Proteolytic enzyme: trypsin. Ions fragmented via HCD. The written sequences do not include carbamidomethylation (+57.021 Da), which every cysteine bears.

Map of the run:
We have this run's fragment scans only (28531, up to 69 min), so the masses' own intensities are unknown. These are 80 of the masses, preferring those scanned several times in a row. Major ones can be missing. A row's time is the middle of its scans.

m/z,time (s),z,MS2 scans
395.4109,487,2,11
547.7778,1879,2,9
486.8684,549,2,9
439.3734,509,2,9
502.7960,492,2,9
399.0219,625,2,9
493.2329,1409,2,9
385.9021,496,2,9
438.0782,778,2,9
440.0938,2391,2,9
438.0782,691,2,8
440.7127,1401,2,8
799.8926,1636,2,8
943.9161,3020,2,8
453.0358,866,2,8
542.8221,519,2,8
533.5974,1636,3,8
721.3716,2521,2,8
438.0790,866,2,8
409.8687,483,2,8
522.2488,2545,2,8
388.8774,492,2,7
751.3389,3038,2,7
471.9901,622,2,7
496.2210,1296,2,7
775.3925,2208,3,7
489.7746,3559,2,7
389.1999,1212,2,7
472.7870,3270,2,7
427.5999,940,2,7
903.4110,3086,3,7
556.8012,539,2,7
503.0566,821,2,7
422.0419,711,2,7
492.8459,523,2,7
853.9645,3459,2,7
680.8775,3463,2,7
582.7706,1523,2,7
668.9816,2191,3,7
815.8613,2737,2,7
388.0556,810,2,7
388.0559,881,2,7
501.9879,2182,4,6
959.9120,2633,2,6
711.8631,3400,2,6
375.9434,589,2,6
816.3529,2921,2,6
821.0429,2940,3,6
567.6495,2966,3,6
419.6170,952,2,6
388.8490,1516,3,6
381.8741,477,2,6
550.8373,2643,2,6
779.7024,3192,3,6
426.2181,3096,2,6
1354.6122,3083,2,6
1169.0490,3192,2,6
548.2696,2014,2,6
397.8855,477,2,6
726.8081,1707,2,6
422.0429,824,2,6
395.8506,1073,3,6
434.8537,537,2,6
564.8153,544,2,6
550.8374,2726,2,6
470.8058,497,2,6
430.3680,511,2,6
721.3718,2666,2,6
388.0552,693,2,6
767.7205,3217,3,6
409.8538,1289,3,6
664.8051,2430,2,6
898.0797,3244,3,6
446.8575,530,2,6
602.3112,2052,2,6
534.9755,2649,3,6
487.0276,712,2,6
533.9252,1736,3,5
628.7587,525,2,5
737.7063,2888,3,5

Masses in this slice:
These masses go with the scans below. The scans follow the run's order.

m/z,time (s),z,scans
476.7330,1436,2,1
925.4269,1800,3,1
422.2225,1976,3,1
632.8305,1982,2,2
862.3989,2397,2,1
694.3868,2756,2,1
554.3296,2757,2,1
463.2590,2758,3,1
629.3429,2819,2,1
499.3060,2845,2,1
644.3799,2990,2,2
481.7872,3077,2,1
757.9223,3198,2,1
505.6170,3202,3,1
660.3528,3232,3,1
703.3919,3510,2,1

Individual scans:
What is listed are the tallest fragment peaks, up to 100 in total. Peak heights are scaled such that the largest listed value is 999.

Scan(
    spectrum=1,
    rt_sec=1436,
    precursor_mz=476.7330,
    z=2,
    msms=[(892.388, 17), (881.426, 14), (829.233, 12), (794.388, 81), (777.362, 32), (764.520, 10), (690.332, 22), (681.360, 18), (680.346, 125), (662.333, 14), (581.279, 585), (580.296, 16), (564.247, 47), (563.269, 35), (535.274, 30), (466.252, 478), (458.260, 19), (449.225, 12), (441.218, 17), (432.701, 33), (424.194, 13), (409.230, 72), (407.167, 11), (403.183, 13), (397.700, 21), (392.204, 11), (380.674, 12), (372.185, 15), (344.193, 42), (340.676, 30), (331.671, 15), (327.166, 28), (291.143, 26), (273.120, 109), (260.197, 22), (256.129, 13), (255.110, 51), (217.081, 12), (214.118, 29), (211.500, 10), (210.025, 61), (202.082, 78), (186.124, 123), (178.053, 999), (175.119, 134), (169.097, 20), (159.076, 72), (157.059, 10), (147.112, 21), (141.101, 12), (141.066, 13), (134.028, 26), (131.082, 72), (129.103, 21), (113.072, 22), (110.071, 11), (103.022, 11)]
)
Peak identities: 175.12 [y1+ +R], 409.23 [y3+ +PH], 466.25 [y4+ +G], 581.28 [y5+ +N[Deamidated]], 291.14 [y5++], 680.35 [y6+ +V], 340.68 [y6++], 794.39 [y7+ +N], 397.70 [y7++], 881.43 [y8+ +S], 441.22 [y8++], 159.08 [b2+ +AS], 273.12 [b3+ +N], 372.19 [b4+ +V], 392.20 [y3-NH3+], 449.23 [y4-NH3+], 564.25 [y5-NH3+], 777.36 [y7-NH3+], 432.70 [y8-NH3++], 141.07 [b2-H2O+], 255.11 [b3-H2O+], 380.67 [b8-H2O++], 131.08 [a2+], 344.19 [a4+], 186.12 [int(NV-CO)], 202.08 [int(SN)], 214.12 [int(NV)], 407.17 [int(N[Deamidated]GPH)], 110.07 [H immonium]
Proposed peptide: ASNVN[Deamidated]GPHR 99%

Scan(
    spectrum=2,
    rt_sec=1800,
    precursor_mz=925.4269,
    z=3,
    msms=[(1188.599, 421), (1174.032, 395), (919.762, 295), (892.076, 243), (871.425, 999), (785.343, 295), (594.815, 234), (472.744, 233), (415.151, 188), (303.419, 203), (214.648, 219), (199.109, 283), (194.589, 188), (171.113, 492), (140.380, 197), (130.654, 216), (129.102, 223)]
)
Peak identities: 1188.60 [y10+], 594.82 [y10++], 871.43 [y15++], 199.11 [b2+ +TP], 129.10 [y1-H2O+], 785.34 [b8-H2O+], 171.11 [a2+], 919.76 [precursor-NH3+++]
Proposed peptide: TPTEN[Deamidated]GTTETPPEETPEKATEEKEK 60%

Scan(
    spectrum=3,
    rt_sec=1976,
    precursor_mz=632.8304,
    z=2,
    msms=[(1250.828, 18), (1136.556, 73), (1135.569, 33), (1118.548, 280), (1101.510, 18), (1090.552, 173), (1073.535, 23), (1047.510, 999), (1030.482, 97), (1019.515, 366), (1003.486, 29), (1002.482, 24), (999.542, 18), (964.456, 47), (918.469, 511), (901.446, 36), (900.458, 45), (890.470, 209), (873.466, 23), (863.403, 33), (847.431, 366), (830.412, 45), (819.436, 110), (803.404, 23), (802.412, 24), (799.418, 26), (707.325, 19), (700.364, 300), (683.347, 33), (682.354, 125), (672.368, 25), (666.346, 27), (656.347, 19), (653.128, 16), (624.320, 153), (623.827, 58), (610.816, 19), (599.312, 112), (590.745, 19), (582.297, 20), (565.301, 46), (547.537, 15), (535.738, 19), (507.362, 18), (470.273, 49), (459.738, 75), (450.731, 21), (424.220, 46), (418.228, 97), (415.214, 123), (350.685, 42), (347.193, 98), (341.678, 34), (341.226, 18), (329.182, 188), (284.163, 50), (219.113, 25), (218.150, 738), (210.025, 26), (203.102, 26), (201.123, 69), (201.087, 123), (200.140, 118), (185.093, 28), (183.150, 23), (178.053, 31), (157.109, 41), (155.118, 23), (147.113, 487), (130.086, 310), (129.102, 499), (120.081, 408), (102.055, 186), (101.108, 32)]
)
Peak identities: 147.11 [y1+ +K], 218.15 [y2+ +A], 347.19 [y3+ +E], 418.23 [y4+ +A], 565.30 [y5+ +F], 666.35 [y6+ +T], 341.23 [b3+ +RLA], 470.27 [b4+ +E], 599.31 [b5+ +E], 700.36 [b6+ +T], 350.69 [b6++], 847.43 [b7+ +F], 424.22 [b7++], 918.47 [b8+ +A], 459.74 [b8++], 1047.51 [b9+ +E], 1118.55 [b10+ +A], 129.10 [y1-H2O+], 130.09 [y1-NH3+], 200.14 [y2-H2O+], 201.12 [y2-NH3+], 329.18 [y3-H2O+], 682.35 [b6-H2O+], 341.68 [b6-H2O++], 830.41 [b7-NH3+], 415.21 [b7-H2O++], 900.46 [b8-H2O+], 901.45 [b8-NH3+], 450.73 [b8-H2O++], 1030.48 [b9-NH3+], 672.37 [a6+], 819.44 [a7+], 890.47 [a8+], 1019.52 [a9+], 1090.55 [a10+], 623.83 [precursor-H2O++], 624.32 [precursor-NH3++], 201.09 [int(AE)], 219.11 [int(FA)], 101.11 [K immonium], 102.06 [E immonium], 120.08 [F immonium]
Proposed peptide: RLAEETFAEAK 99%

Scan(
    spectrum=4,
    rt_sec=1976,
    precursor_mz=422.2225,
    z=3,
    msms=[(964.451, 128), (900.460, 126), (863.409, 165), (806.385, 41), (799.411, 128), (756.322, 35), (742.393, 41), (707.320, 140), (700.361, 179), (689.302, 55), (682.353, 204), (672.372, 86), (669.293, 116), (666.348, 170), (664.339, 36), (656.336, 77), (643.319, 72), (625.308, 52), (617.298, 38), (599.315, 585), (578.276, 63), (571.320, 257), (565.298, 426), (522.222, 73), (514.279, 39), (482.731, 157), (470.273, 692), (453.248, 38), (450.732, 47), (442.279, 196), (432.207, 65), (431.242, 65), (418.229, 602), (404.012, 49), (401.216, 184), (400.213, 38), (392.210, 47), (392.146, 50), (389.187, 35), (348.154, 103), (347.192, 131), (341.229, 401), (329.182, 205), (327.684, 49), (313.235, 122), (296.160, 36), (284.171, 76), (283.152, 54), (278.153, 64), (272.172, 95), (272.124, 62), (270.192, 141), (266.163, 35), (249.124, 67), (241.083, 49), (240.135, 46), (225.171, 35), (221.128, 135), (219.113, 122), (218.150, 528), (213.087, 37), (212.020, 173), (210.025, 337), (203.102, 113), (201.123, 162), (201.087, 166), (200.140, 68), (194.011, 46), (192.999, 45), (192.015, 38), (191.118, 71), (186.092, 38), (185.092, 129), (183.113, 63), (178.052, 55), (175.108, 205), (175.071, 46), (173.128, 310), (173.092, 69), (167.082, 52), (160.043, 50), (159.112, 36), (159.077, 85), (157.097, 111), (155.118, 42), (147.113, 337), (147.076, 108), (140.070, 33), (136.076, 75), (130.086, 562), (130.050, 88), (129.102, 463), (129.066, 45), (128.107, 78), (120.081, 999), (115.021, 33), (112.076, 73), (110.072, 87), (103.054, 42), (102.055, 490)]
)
Same neutral mass as scan 3, at another charge and at about the same time. Shared peaks include that scan's b5+, b6+, y1+, y2+, y3+, y4+, y5+ and y6+.
Peak identities: 147.11 [y1+ +K], 218.15 [y2+ +A], 347.19 [y3+ +E], 418.23 [y4+ +A], 565.30 [y5+ +F], 283.15 [y5++], 666.35 [y6+ +T], 270.19 [b2+ +RL], 341.23 [b3+ +A], 470.27 [b4+ +E], 599.32 [b5+ +E], 700.36 [b6+ +T], 129.10 [y1-H2O+], 130.09 [y1-NH3+], 200.14 [y2-H2O+], 201.12 [y2-NH3+], 329.18 [y3-H2O+], 453.25 [b4-NH3+], 682.35 [b6-H2O+], 900.46 [b8-H2O+], 450.73 [b8-H2O++], 313.24 [a3+], 442.28 [a4+], 571.32 [a5+], 173.09 [int(AE-CO)], 191.12 [int(FA-CO)], 201.09 [int(AE)], 219.11 [int(FA)], 221.13 [int(TF-CO)], 249.12 [int(TF)], 272.12 [int(AEA)], 348.15 [int(FAE)], 102.06 [E immonium], 120.08 [F immonium]
Proposed peptide: RLAEETFAEAK 99%
Probable second peptide in the scan: TTVTGVEM[Oxidation]FHK/3 at m/z 422.54, with 203.10 [b2+], 284.17 [y2+], 431.24 [y3+], 578.28 [y4+], 707.32 [y5+], 806.39 [y6+], 863.41 [y7+], 964.45 [y8+]

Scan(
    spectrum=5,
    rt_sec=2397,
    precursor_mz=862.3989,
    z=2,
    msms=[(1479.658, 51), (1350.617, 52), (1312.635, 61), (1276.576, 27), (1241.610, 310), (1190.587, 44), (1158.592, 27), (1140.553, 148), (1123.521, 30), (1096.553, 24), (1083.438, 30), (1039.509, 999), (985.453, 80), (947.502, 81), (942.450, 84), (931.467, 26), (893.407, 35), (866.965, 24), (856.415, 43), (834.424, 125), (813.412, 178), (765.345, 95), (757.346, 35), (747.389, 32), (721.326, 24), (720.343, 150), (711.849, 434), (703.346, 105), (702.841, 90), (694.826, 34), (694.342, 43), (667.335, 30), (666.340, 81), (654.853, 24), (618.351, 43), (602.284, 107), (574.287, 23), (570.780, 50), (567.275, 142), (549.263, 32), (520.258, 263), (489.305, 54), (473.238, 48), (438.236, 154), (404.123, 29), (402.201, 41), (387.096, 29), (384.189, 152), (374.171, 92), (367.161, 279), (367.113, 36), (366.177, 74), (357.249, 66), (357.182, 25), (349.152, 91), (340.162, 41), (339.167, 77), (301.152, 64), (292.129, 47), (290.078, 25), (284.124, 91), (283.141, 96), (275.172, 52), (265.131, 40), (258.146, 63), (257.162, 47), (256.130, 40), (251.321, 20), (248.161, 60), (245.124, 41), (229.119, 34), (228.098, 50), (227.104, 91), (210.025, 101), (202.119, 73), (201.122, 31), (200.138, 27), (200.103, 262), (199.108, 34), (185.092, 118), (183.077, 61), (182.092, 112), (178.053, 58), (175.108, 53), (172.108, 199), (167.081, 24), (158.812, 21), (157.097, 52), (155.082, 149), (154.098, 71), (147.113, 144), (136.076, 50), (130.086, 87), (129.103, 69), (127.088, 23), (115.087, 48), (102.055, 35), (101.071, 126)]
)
Peak identities: 147.11 [y1+ +K], 248.16 [y2+ +T], 489.31 [y4+ +LQ], 618.35 [y5+ +E], 747.39 [y6+ +E], 834.42 [y7+ +S], 947.50 [y8+ +L], 1190.59 [y10+ +DQ], 1350.62 [y11+ +C], 1479.66 [y12+ +E], 129.10 [y1-H2O+], 130.09 [y1-NH3+], 101.07 [Q immonium], 102.06 [E immonium]
Proposed peptide: SRECDQLSEELQTK selected as M+1 90%

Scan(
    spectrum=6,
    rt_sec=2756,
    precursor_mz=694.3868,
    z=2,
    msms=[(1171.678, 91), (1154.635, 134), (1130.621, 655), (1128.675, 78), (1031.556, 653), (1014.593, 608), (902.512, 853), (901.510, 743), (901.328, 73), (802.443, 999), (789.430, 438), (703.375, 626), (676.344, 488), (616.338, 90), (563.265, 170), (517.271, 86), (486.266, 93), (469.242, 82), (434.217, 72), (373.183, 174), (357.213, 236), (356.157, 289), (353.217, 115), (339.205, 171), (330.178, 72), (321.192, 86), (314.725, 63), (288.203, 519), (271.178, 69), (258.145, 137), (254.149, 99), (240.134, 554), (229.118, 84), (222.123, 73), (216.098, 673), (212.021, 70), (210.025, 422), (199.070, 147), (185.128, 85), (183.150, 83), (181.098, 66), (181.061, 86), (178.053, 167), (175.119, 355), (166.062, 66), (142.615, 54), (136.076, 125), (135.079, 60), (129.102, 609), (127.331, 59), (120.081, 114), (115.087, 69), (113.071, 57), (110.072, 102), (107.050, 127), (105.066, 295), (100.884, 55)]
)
Peak identities: 175.12 [y1+ +R], 434.22 [y3+ +QM], 563.27 [y4+ +E], 676.34 [y5+ +L], 789.43 [y6+ +I], 902.51 [y7+ +L], 1031.56 [y8+ +E], 1130.62 [y9+ +V], 258.15 [b2+ +EK], 357.21 [b3+ +V], 240.13 [b2-H2O+], 339.21 [b3-H2O+]
Proposed peptide: EKVELILEQMR 99%

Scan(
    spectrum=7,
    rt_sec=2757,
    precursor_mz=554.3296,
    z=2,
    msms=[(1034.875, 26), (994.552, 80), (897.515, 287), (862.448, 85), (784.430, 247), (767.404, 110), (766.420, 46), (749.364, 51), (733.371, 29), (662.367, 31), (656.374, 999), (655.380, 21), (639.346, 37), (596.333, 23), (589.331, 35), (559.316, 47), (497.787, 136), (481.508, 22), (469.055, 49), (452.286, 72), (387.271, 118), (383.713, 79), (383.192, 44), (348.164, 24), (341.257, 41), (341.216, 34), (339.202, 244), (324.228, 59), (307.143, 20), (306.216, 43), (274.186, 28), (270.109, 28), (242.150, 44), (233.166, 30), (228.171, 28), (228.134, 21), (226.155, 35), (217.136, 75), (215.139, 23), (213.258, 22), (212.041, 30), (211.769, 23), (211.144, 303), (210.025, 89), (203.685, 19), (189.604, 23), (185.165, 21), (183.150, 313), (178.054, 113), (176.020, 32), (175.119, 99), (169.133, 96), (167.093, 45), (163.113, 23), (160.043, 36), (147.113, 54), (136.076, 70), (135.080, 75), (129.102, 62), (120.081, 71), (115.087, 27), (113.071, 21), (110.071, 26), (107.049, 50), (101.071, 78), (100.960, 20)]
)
Peak identities: 175.12 [y1+ +R], 274.19 [y2+ +V], 387.27 [y3+ +I], 559.32 [y5+ +GD], 656.37 [y6+ +P], 784.43 [y7+ +Q], 897.52 [y8+ +L], 497.79 [y9++ +P], 211.14 [b2+ +LP], 324.23 [b3+ +L], 452.29 [b4+ +Q], 639.35 [y6-NH3+], 766.42 [y7-H2O+], 767.40 [y7-NH3+], 383.71 [y7-H2O++], 306.22 [b3-H2O+], 589.33 [b6-NH3+], 183.15 [a2+], 242.15 [int(LQ)], 270.11 [int(PGD)], 339.20 [int(PLQ)], 383.19 [int(PGDI)], 101.07 [Q immonium]
Proposed peptide: LPLQPGDIVR 99%

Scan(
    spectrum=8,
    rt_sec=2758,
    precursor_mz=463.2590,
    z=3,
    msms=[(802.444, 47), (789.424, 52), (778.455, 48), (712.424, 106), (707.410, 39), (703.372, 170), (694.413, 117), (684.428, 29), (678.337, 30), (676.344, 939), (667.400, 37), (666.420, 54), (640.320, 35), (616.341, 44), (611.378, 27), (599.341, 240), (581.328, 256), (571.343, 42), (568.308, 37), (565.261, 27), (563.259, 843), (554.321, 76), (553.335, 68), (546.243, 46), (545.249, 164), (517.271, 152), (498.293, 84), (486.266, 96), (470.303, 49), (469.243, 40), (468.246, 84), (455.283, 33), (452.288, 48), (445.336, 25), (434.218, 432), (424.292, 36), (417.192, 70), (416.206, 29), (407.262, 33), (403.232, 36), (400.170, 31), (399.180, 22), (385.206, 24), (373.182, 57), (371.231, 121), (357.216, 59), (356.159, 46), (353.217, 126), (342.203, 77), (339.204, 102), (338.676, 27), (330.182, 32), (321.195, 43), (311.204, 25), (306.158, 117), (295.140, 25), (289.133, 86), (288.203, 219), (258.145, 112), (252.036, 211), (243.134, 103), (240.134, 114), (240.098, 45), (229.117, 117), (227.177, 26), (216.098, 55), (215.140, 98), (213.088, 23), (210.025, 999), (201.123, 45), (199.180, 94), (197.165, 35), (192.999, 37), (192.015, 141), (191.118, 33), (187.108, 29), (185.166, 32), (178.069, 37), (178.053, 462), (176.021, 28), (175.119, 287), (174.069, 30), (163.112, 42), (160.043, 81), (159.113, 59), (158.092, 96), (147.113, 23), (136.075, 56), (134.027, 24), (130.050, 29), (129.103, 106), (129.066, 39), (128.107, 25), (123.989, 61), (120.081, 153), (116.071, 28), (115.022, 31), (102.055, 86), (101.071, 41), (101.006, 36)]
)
The same neutral mass as scan 6, in a different charge state and at about the same time. Shared peaks include scan 6's b2+, b3+, y1+, y3+, y4+, y5+ and y6+.
Peak identities: 175.12 [y1+ +R], 306.16 [y2+ +M], 434.22 [y3+ +Q], 563.26 [y4+ +E], 676.34 [y5+ +L], 338.68 [y5++], 789.42 [y6+ +I], 258.15 [b2+ +EK], 357.22 [b3+ +V], 599.34 [b5+ +EL], 712.42 [b6+ +I], 158.09 [y1-NH3+], 289.13 [y2-NH3+], 416.21 [y3-H2O+], 417.19 [y3-NH3+], 545.25 [y4-H2O+], 240.13 [b2-H2O+], 339.20 [b3-H2O+], 468.25 [b4-H2O+], 581.33 [b5-H2O+], 694.41 [b6-H2O+], 102.06 [a1+], 571.34 [a5+], 684.43 [a6+], 199.18 [int(LI-CO)], 201.12 [int(VE-CO)], 215.14 [int(EL-CO)], 227.18 [int(LI)], 229.12 [int(VE)], 243.13 [int(EL)], 342.20 [int(VEL)], 455.28 [int(VELI)], 101.07 [Q immonium]
Proposed peptide: EKVELILEQMR 99%

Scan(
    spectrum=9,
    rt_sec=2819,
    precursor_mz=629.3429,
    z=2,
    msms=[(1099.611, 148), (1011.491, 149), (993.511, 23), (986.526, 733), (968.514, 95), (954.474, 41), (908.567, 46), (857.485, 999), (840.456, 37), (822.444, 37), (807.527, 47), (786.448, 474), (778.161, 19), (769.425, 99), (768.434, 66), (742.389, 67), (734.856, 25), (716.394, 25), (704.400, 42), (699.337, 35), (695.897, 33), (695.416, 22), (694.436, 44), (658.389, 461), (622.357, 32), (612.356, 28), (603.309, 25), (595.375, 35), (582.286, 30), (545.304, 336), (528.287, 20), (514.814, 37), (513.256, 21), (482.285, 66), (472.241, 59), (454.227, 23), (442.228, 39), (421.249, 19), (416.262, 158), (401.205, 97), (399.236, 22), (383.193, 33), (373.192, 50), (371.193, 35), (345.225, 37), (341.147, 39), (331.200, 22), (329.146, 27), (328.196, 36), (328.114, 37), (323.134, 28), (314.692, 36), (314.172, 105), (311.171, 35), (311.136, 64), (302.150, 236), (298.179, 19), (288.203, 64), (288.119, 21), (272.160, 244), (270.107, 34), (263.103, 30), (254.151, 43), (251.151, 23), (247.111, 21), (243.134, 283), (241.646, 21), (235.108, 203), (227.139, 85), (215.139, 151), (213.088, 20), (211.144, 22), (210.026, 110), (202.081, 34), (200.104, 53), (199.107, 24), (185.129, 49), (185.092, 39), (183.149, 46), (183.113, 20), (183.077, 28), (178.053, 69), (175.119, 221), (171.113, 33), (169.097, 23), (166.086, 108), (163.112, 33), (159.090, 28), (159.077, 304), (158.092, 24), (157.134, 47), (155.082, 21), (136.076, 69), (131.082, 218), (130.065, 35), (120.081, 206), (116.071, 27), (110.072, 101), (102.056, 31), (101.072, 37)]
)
Peak identities: 175.12 [y1+ +R], 288.20 [y2+ +L], 416.26 [y3+ +Q], 545.30 [y4+ +E], 658.39 [y5+ +L], 786.45 [y6+ +Q], 857.49 [y7+ +A], 986.53 [y8+ +E], 1099.61 [y9+ +L], 159.08 [b2+ +SA], 272.16 [b3+ +L], 401.21 [b4+ +E], 472.24 [b5+ +A], 158.09 [y1-NH3+], 399.24 [y3-NH3+], 768.43 [y6-H2O+], 769.43 [y6-NH3+], 840.46 [y7-NH3+], 968.51 [y8-H2O+], 254.15 [b3-H2O+], 383.19 [b4-H2O+], 454.23 [b5-H2O+], 582.29 [b6-H2O+], 131.08 [a2+], 157.13 [int(AL-CO)], 185.13 [int(AL)], 200.10 [int(AQ)], 215.14 [int(LE-CO)], 243.13 [int(LE)], 311.14 [int(EAQ-H2O)], 314.17 [int(ALE)], 329.15 [int(EAQ)], 371.19 [int(QLE)], 442.23 [int(LEAQ)], 101.07 [Q immonium], 102.06 [E immonium]
Proposed peptide: SALEAQLEQLR 99%

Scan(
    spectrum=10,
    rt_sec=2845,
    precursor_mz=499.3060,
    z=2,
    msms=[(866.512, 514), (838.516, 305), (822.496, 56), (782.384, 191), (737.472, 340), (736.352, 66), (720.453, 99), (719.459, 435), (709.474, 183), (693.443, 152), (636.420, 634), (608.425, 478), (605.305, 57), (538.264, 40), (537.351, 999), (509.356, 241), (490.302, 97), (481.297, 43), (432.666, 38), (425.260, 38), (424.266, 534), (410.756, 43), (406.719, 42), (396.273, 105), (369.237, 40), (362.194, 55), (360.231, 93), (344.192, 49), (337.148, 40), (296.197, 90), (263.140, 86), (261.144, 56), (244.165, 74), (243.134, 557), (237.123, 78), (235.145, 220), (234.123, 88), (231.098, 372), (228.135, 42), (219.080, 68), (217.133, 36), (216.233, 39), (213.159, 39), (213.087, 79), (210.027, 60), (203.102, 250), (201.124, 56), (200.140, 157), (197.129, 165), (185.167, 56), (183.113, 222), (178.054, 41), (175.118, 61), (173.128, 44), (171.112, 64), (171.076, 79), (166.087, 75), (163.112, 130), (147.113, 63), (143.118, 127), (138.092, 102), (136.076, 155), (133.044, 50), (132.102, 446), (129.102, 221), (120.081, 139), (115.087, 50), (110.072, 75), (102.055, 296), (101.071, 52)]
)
Peak identities: 132.10 [y1+ +L], 261.14 [y2+ +E], 362.19 [y3+ +T], 424.27 [b4+], 537.35 [b5+ +I], 636.42 [b6+ +V], 737.47 [b7+ +T], 369.24 [b7++], 866.51 [b8+ +E], 243.13 [y2-H2O+], 719.46 [b7-H2O+], 360.23 [b7-H2O++], 396.27 [a4+], 509.36 [a5+], 608.43 [a6+], 709.47 [a7+], 838.52 [a8+], 490.30 [precursor-H2O++], 173.13 [int(VT-CO)], 183.11 [int(VT-H2O)], 201.12 [int(VT)], 203.10 [int(TE-CO)], 213.09 [int(TE-H2O)], 213.16 [int(IV)], 231.10 [int(TE)], 102.06 [E immonium]
Proposed peptide: RGPIIVTEL 99%

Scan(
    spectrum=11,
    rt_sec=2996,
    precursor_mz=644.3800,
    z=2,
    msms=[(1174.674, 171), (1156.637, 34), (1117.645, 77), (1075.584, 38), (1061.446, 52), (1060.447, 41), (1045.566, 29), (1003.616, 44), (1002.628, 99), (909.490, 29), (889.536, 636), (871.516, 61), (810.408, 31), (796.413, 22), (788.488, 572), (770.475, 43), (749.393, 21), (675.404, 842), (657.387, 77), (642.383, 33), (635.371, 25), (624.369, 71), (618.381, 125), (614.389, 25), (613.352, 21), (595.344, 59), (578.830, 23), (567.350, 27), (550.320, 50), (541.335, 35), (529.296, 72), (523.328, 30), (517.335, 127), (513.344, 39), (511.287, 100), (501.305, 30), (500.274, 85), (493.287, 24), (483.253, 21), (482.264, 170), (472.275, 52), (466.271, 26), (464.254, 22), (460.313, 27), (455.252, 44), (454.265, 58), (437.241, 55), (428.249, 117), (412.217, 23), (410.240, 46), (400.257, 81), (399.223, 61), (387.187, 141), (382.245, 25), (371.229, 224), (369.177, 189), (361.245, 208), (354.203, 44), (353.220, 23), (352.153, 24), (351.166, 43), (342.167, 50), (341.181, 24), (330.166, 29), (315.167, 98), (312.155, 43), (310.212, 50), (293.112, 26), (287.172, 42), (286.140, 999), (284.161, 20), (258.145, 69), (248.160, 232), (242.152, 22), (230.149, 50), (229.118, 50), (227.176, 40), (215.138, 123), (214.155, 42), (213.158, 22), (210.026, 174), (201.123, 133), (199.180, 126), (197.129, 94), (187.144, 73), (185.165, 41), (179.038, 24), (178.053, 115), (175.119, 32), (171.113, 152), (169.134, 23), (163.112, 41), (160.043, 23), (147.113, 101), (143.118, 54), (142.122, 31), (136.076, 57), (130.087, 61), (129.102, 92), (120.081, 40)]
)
Peak identities: 147.11 [y1+ +K], 248.16 [y2+ +T], 361.25 [y3+ +I], 460.31 [y4+ +V], 517.34 [y5+ +G], 618.38 [y6+ +T], 675.40 [y7+ +G], 788.49 [y8+ +L], 889.54 [y9+ +T], 1002.63 [y10+ +L], 1117.65 [y11+ +D], 1174.67 [y12+ +G], 171.11 [b2+ +LG], 286.14 [b3+ +D], 399.22 [b4+ +L], 500.27 [b5+ +T], 613.35 [b6+ +L], 129.10 [y1-H2O+], 130.09 [y1-NH3+], 230.15 [y2-H2O+], 657.39 [y7-H2O+], 770.48 [y8-H2O+], 550.32 [y11-H2O++], 578.83 [y12-H2O++], 482.26 [b5-H2O+], 595.34 [b6-H2O+], 143.12 [a2+], 258.15 [a3+], 371.23 [a4+], 472.28 [a5+], 635.37 [precursor-H2O++], 185.17 [int(VI-CO)], 187.14 [int(LT-CO)], 197.13 [int(LT-H2O)], 201.12 [int(DL-CO)], 213.16 [int(VI)], 215.14 [int(LT)], 229.12 [int(DL)], 312.16 [int(DLT-H2O)], 315.17 [int(GTGV)], 330.17 [int(DLT)], 387.19 [int(GDLT)]
Proposed peptide: LGDLTLGTGVITK 75% or LGDITLGTGVITK 25%

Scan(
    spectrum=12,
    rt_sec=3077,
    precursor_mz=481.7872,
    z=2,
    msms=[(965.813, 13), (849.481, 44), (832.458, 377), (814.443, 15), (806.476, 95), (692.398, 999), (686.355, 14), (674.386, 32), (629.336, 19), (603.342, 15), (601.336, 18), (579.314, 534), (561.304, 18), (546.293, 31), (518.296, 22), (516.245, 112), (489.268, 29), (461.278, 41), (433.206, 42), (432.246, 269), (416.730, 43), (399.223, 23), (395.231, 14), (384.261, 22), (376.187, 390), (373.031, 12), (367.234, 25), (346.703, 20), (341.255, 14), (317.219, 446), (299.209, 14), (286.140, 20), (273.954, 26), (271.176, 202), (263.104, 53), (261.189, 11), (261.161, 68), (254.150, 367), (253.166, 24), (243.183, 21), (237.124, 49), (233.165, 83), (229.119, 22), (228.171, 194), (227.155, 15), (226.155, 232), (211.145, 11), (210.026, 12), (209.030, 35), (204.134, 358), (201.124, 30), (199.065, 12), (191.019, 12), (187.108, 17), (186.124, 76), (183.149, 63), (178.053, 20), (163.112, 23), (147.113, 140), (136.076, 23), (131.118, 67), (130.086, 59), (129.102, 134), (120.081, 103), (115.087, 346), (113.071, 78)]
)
Peak identities: 147.11 [y1+ +K], 204.13 [y2+ +G], 317.22 [y3+ +L], 432.25 [y4+ +D], 579.31 [y5+ +F], 692.40 [y6+ +I], 346.70 [y6++], 849.48 [y7+ +R[Deamidated]], 271.18 [b2+ +IR[Deamidated]], 384.26 [b3+ +I], 129.10 [y1-H2O+], 130.09 [y1-NH3+], 186.12 [y2-H2O+], 187.11 [y2-NH3+], 299.21 [y3-H2O+], 561.30 [y5-H2O+], 674.39 [y6-H2O+], 832.46 [y7-NH3+], 416.73 [y7-NH3++], 253.17 [b2-H2O+], 254.15 [b2-NH3+], 367.23 [b3-NH3+], 629.34 [b5-NH3+], 243.18 [a2+], 201.12 [int(DL-CO)], 229.12 [int(DL)], 233.17 [int(IF-CO)], 261.16 [int(IF)], 263.10 [int(FD)], 286.14 [int(DLG)], 376.19 [int(IFD)], 433.21 [int(FDLG)], 489.27 [int(IFDL)], 120.08 [F immonium]
Proposed peptide: IR[Deamidated]IFDLGK 90%

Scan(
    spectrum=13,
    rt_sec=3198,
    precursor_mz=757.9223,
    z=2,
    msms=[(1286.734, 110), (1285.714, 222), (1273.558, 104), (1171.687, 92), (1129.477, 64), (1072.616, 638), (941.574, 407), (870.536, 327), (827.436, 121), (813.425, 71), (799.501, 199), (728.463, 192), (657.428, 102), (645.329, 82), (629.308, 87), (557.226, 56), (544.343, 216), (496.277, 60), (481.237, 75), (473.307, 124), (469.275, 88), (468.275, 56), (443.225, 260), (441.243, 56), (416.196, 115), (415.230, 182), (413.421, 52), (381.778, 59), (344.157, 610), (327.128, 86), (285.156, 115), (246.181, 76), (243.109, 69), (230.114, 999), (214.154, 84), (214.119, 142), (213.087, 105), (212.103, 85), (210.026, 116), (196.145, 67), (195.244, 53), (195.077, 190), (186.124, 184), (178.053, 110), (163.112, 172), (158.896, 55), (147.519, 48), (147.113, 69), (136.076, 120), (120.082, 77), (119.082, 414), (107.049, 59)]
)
Peak identities: 147.11 [y1+ +K], 246.18 [y2+ +V], 473.31 [y4+ +NI], 544.34 [y5+ +A], 657.43 [y6+ +I], 728.46 [y7+ +A], 799.50 [y8+ +A], 870.54 [y9+ +A], 941.57 [y10+ +A], 1072.62 [y11+ +M], 1171.69 [y12+ +V], 1285.71 [y13+ +N], 230.11 [b2+ +TQ], 344.16 [b3+ +N], 443.23 [b4+ +V], 212.10 [b2-H2O+], 213.09 [b2-NH3+], 327.13 [b3-NH3+], 415.23 [a4+], 186.12 [int(NV-CO)], 214.12 [int(NV)], 243.11 [int(QN)], 285.16 [int(AAAA)], 416.20 [int(NVMA)]
Proposed peptide: TQNVMAAAAIANIVK 99%

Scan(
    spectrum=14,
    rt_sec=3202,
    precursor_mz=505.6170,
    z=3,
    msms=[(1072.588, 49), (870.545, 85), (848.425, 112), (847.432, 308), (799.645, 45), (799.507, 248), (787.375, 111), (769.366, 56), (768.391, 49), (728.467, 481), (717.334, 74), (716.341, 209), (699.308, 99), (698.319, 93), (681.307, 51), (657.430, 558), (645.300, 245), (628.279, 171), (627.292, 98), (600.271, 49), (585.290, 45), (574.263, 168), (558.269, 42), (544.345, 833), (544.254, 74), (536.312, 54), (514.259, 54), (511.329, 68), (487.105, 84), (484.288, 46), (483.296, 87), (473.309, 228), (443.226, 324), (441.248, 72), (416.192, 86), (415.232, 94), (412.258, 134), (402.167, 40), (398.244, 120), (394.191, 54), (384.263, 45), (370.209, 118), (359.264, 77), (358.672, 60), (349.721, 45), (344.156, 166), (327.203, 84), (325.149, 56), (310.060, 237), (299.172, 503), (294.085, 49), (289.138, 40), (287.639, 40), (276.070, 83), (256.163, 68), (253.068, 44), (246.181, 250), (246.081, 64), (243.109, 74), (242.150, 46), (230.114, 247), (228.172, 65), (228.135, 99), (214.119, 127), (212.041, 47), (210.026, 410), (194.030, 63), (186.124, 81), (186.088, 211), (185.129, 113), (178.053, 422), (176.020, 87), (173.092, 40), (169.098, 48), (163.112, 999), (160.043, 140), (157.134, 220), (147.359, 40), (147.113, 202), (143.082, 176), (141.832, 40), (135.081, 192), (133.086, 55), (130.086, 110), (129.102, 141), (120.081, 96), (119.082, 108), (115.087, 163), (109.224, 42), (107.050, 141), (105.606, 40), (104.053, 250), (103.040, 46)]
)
The same neutral mass as scan 13, at another charge and at about the same time. Shared peaks include that scan's y1+, y2+, y4+, y5+, y6+, y7+, y8+ and y9+.
Peak identities: 147.11 [y1+ +K], 246.18 [y2+ +V], 359.26 [y3+ +I], 473.31 [y4+ +N], 544.35 [y5+ +A], 657.43 [y6+ +I], 728.47 [y7+ +A], 799.51 [y8+ +A], 870.55 [y9+ +A], 230.11 [b2+ +TQ], 344.16 [b3+ +N], 443.23 [b4+ +V], 574.26 [b5+ +M], 645.30 [b6+ +A], 716.34 [b7+ +A], 787.38 [b8+ +A], 129.10 [y1-H2O+], 130.09 [y1-NH3+], 228.17 [y2-H2O+], 627.29 [b6-H2O+], 628.28 [b6-NH3+], 699.31 [b7-NH3+], 769.37 [b8-H2O+], 415.23 [a4+], 214.12 [int(AAA)], 256.16 [int(AAI)], 299.17 [int(IAN)], 327.20 [int(NIV)], 370.21 [int(AIAN)], 412.26 [int(IANI)], 104.05 [M immonium]
Proposed peptide: TQNVMAAAAIANIVK 99%

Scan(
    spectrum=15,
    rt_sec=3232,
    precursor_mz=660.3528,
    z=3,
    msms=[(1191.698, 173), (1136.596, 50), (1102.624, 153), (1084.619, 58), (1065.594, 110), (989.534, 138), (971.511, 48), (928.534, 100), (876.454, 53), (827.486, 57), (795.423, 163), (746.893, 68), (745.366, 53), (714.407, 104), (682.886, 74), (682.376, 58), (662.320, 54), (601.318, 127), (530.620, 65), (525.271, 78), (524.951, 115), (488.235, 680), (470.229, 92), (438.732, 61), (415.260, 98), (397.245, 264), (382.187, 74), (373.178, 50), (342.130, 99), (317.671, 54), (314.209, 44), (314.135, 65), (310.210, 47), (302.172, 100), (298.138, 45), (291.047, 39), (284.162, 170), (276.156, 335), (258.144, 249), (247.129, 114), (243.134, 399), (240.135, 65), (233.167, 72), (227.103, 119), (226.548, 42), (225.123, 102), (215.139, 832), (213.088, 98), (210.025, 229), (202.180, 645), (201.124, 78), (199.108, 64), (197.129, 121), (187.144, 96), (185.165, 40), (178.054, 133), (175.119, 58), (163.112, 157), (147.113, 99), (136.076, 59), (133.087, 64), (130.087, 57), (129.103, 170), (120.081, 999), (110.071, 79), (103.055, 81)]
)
Peak identities: 147.11 [y1+ +K], 276.16 [y2+ +E], 488.24 [y4+ +PD], 601.32 [y5+ +I], 714.41 [y6+ +I], 827.49 [y7+ +I], 928.53 [y8+ +T], 1065.59 [y9+ +H], 682.38 [y12++ +ANL], 795.42 [y14++ +PE], 530.62 [y14+++], 243.13 [b2+ +EL], 129.10 [y1-H2O+], 130.09 [y1-NH3+], 258.14 [y2-H2O+], 470.23 [y4-H2O+], 225.12 [b2-H2O+], 215.14 [a2+], 199.11 [int(PE-CO)], 213.09 [int(PD)], 227.10 [int(PE)], 298.14 [int(PEA)], 342.13 [int(PDE)], 662.32 [int(PEANLH)], 110.07 [H immonium], 120.08 [F immonium]
Proposed peptide: ELFPEANLHTIIIPDEK 99%

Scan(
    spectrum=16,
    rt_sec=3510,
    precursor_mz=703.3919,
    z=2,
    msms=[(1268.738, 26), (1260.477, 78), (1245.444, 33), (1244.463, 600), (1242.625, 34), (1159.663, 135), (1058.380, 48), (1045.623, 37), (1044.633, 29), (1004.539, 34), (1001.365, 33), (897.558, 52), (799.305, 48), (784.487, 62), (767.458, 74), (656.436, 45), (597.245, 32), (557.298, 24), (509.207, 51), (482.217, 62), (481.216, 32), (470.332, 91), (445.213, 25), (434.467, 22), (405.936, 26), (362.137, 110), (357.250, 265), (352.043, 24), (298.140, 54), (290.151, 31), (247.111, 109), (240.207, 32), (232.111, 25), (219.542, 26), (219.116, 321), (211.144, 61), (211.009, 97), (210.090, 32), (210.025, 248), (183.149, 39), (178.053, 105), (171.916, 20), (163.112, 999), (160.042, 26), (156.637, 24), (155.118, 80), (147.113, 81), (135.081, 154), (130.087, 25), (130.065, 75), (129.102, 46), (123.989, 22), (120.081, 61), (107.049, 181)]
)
Peak identities: 147.11 [y1+ +K], 357.25 [y3+ +PI], 470.33 [y4+ +L], 656.44 [y6+ +SV], 784.49 [y7+ +Q], 1044.63 [y9+ +FI], 1159.66 [y10+ +D], 247.11 [b2+ +M[Oxidation]V], 362.14 [b3+ +D], 509.21 [b4+ +F], 129.10 [y1-H2O+], 130.09 [y1-NH3+], 767.46 [y7-NH3+], 298.14 [b3-CH4SO+], 1242.63 [b11-NH3+], 219.12 [a2+], 120.08 [F immonium]
Proposed peptide: M[Oxidation]VDFIQSVLPIK 99%

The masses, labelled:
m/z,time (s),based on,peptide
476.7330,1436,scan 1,ASNVN[Deamidated]GPHR
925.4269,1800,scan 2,TPTEN[Deamidated]GTTETPPEETPEKATEEKEK (uncertain)
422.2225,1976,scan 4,RLAEETFAEAK
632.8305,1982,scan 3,RLAEETFAEAK
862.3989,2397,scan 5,SRECDQLSEELQTK selected as M+1
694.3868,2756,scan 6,EKVELILEQMR
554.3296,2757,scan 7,LPLQPGDIVR
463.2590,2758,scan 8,EKVELILEQMR
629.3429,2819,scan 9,SALEAQLEQLR
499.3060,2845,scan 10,RGPIIVTEL
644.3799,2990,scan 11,LGDLTLGTGVITK (I or L uncertain)
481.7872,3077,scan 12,IR[Deamidated]IFDLGK
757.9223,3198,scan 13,TQNVMAAAAIANIVK
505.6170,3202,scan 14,TQNVMAAAAIANIVK
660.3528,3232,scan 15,ELFPEANLHTIIIPDEK
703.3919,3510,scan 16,M[Oxidation]VDFIQSVLPIK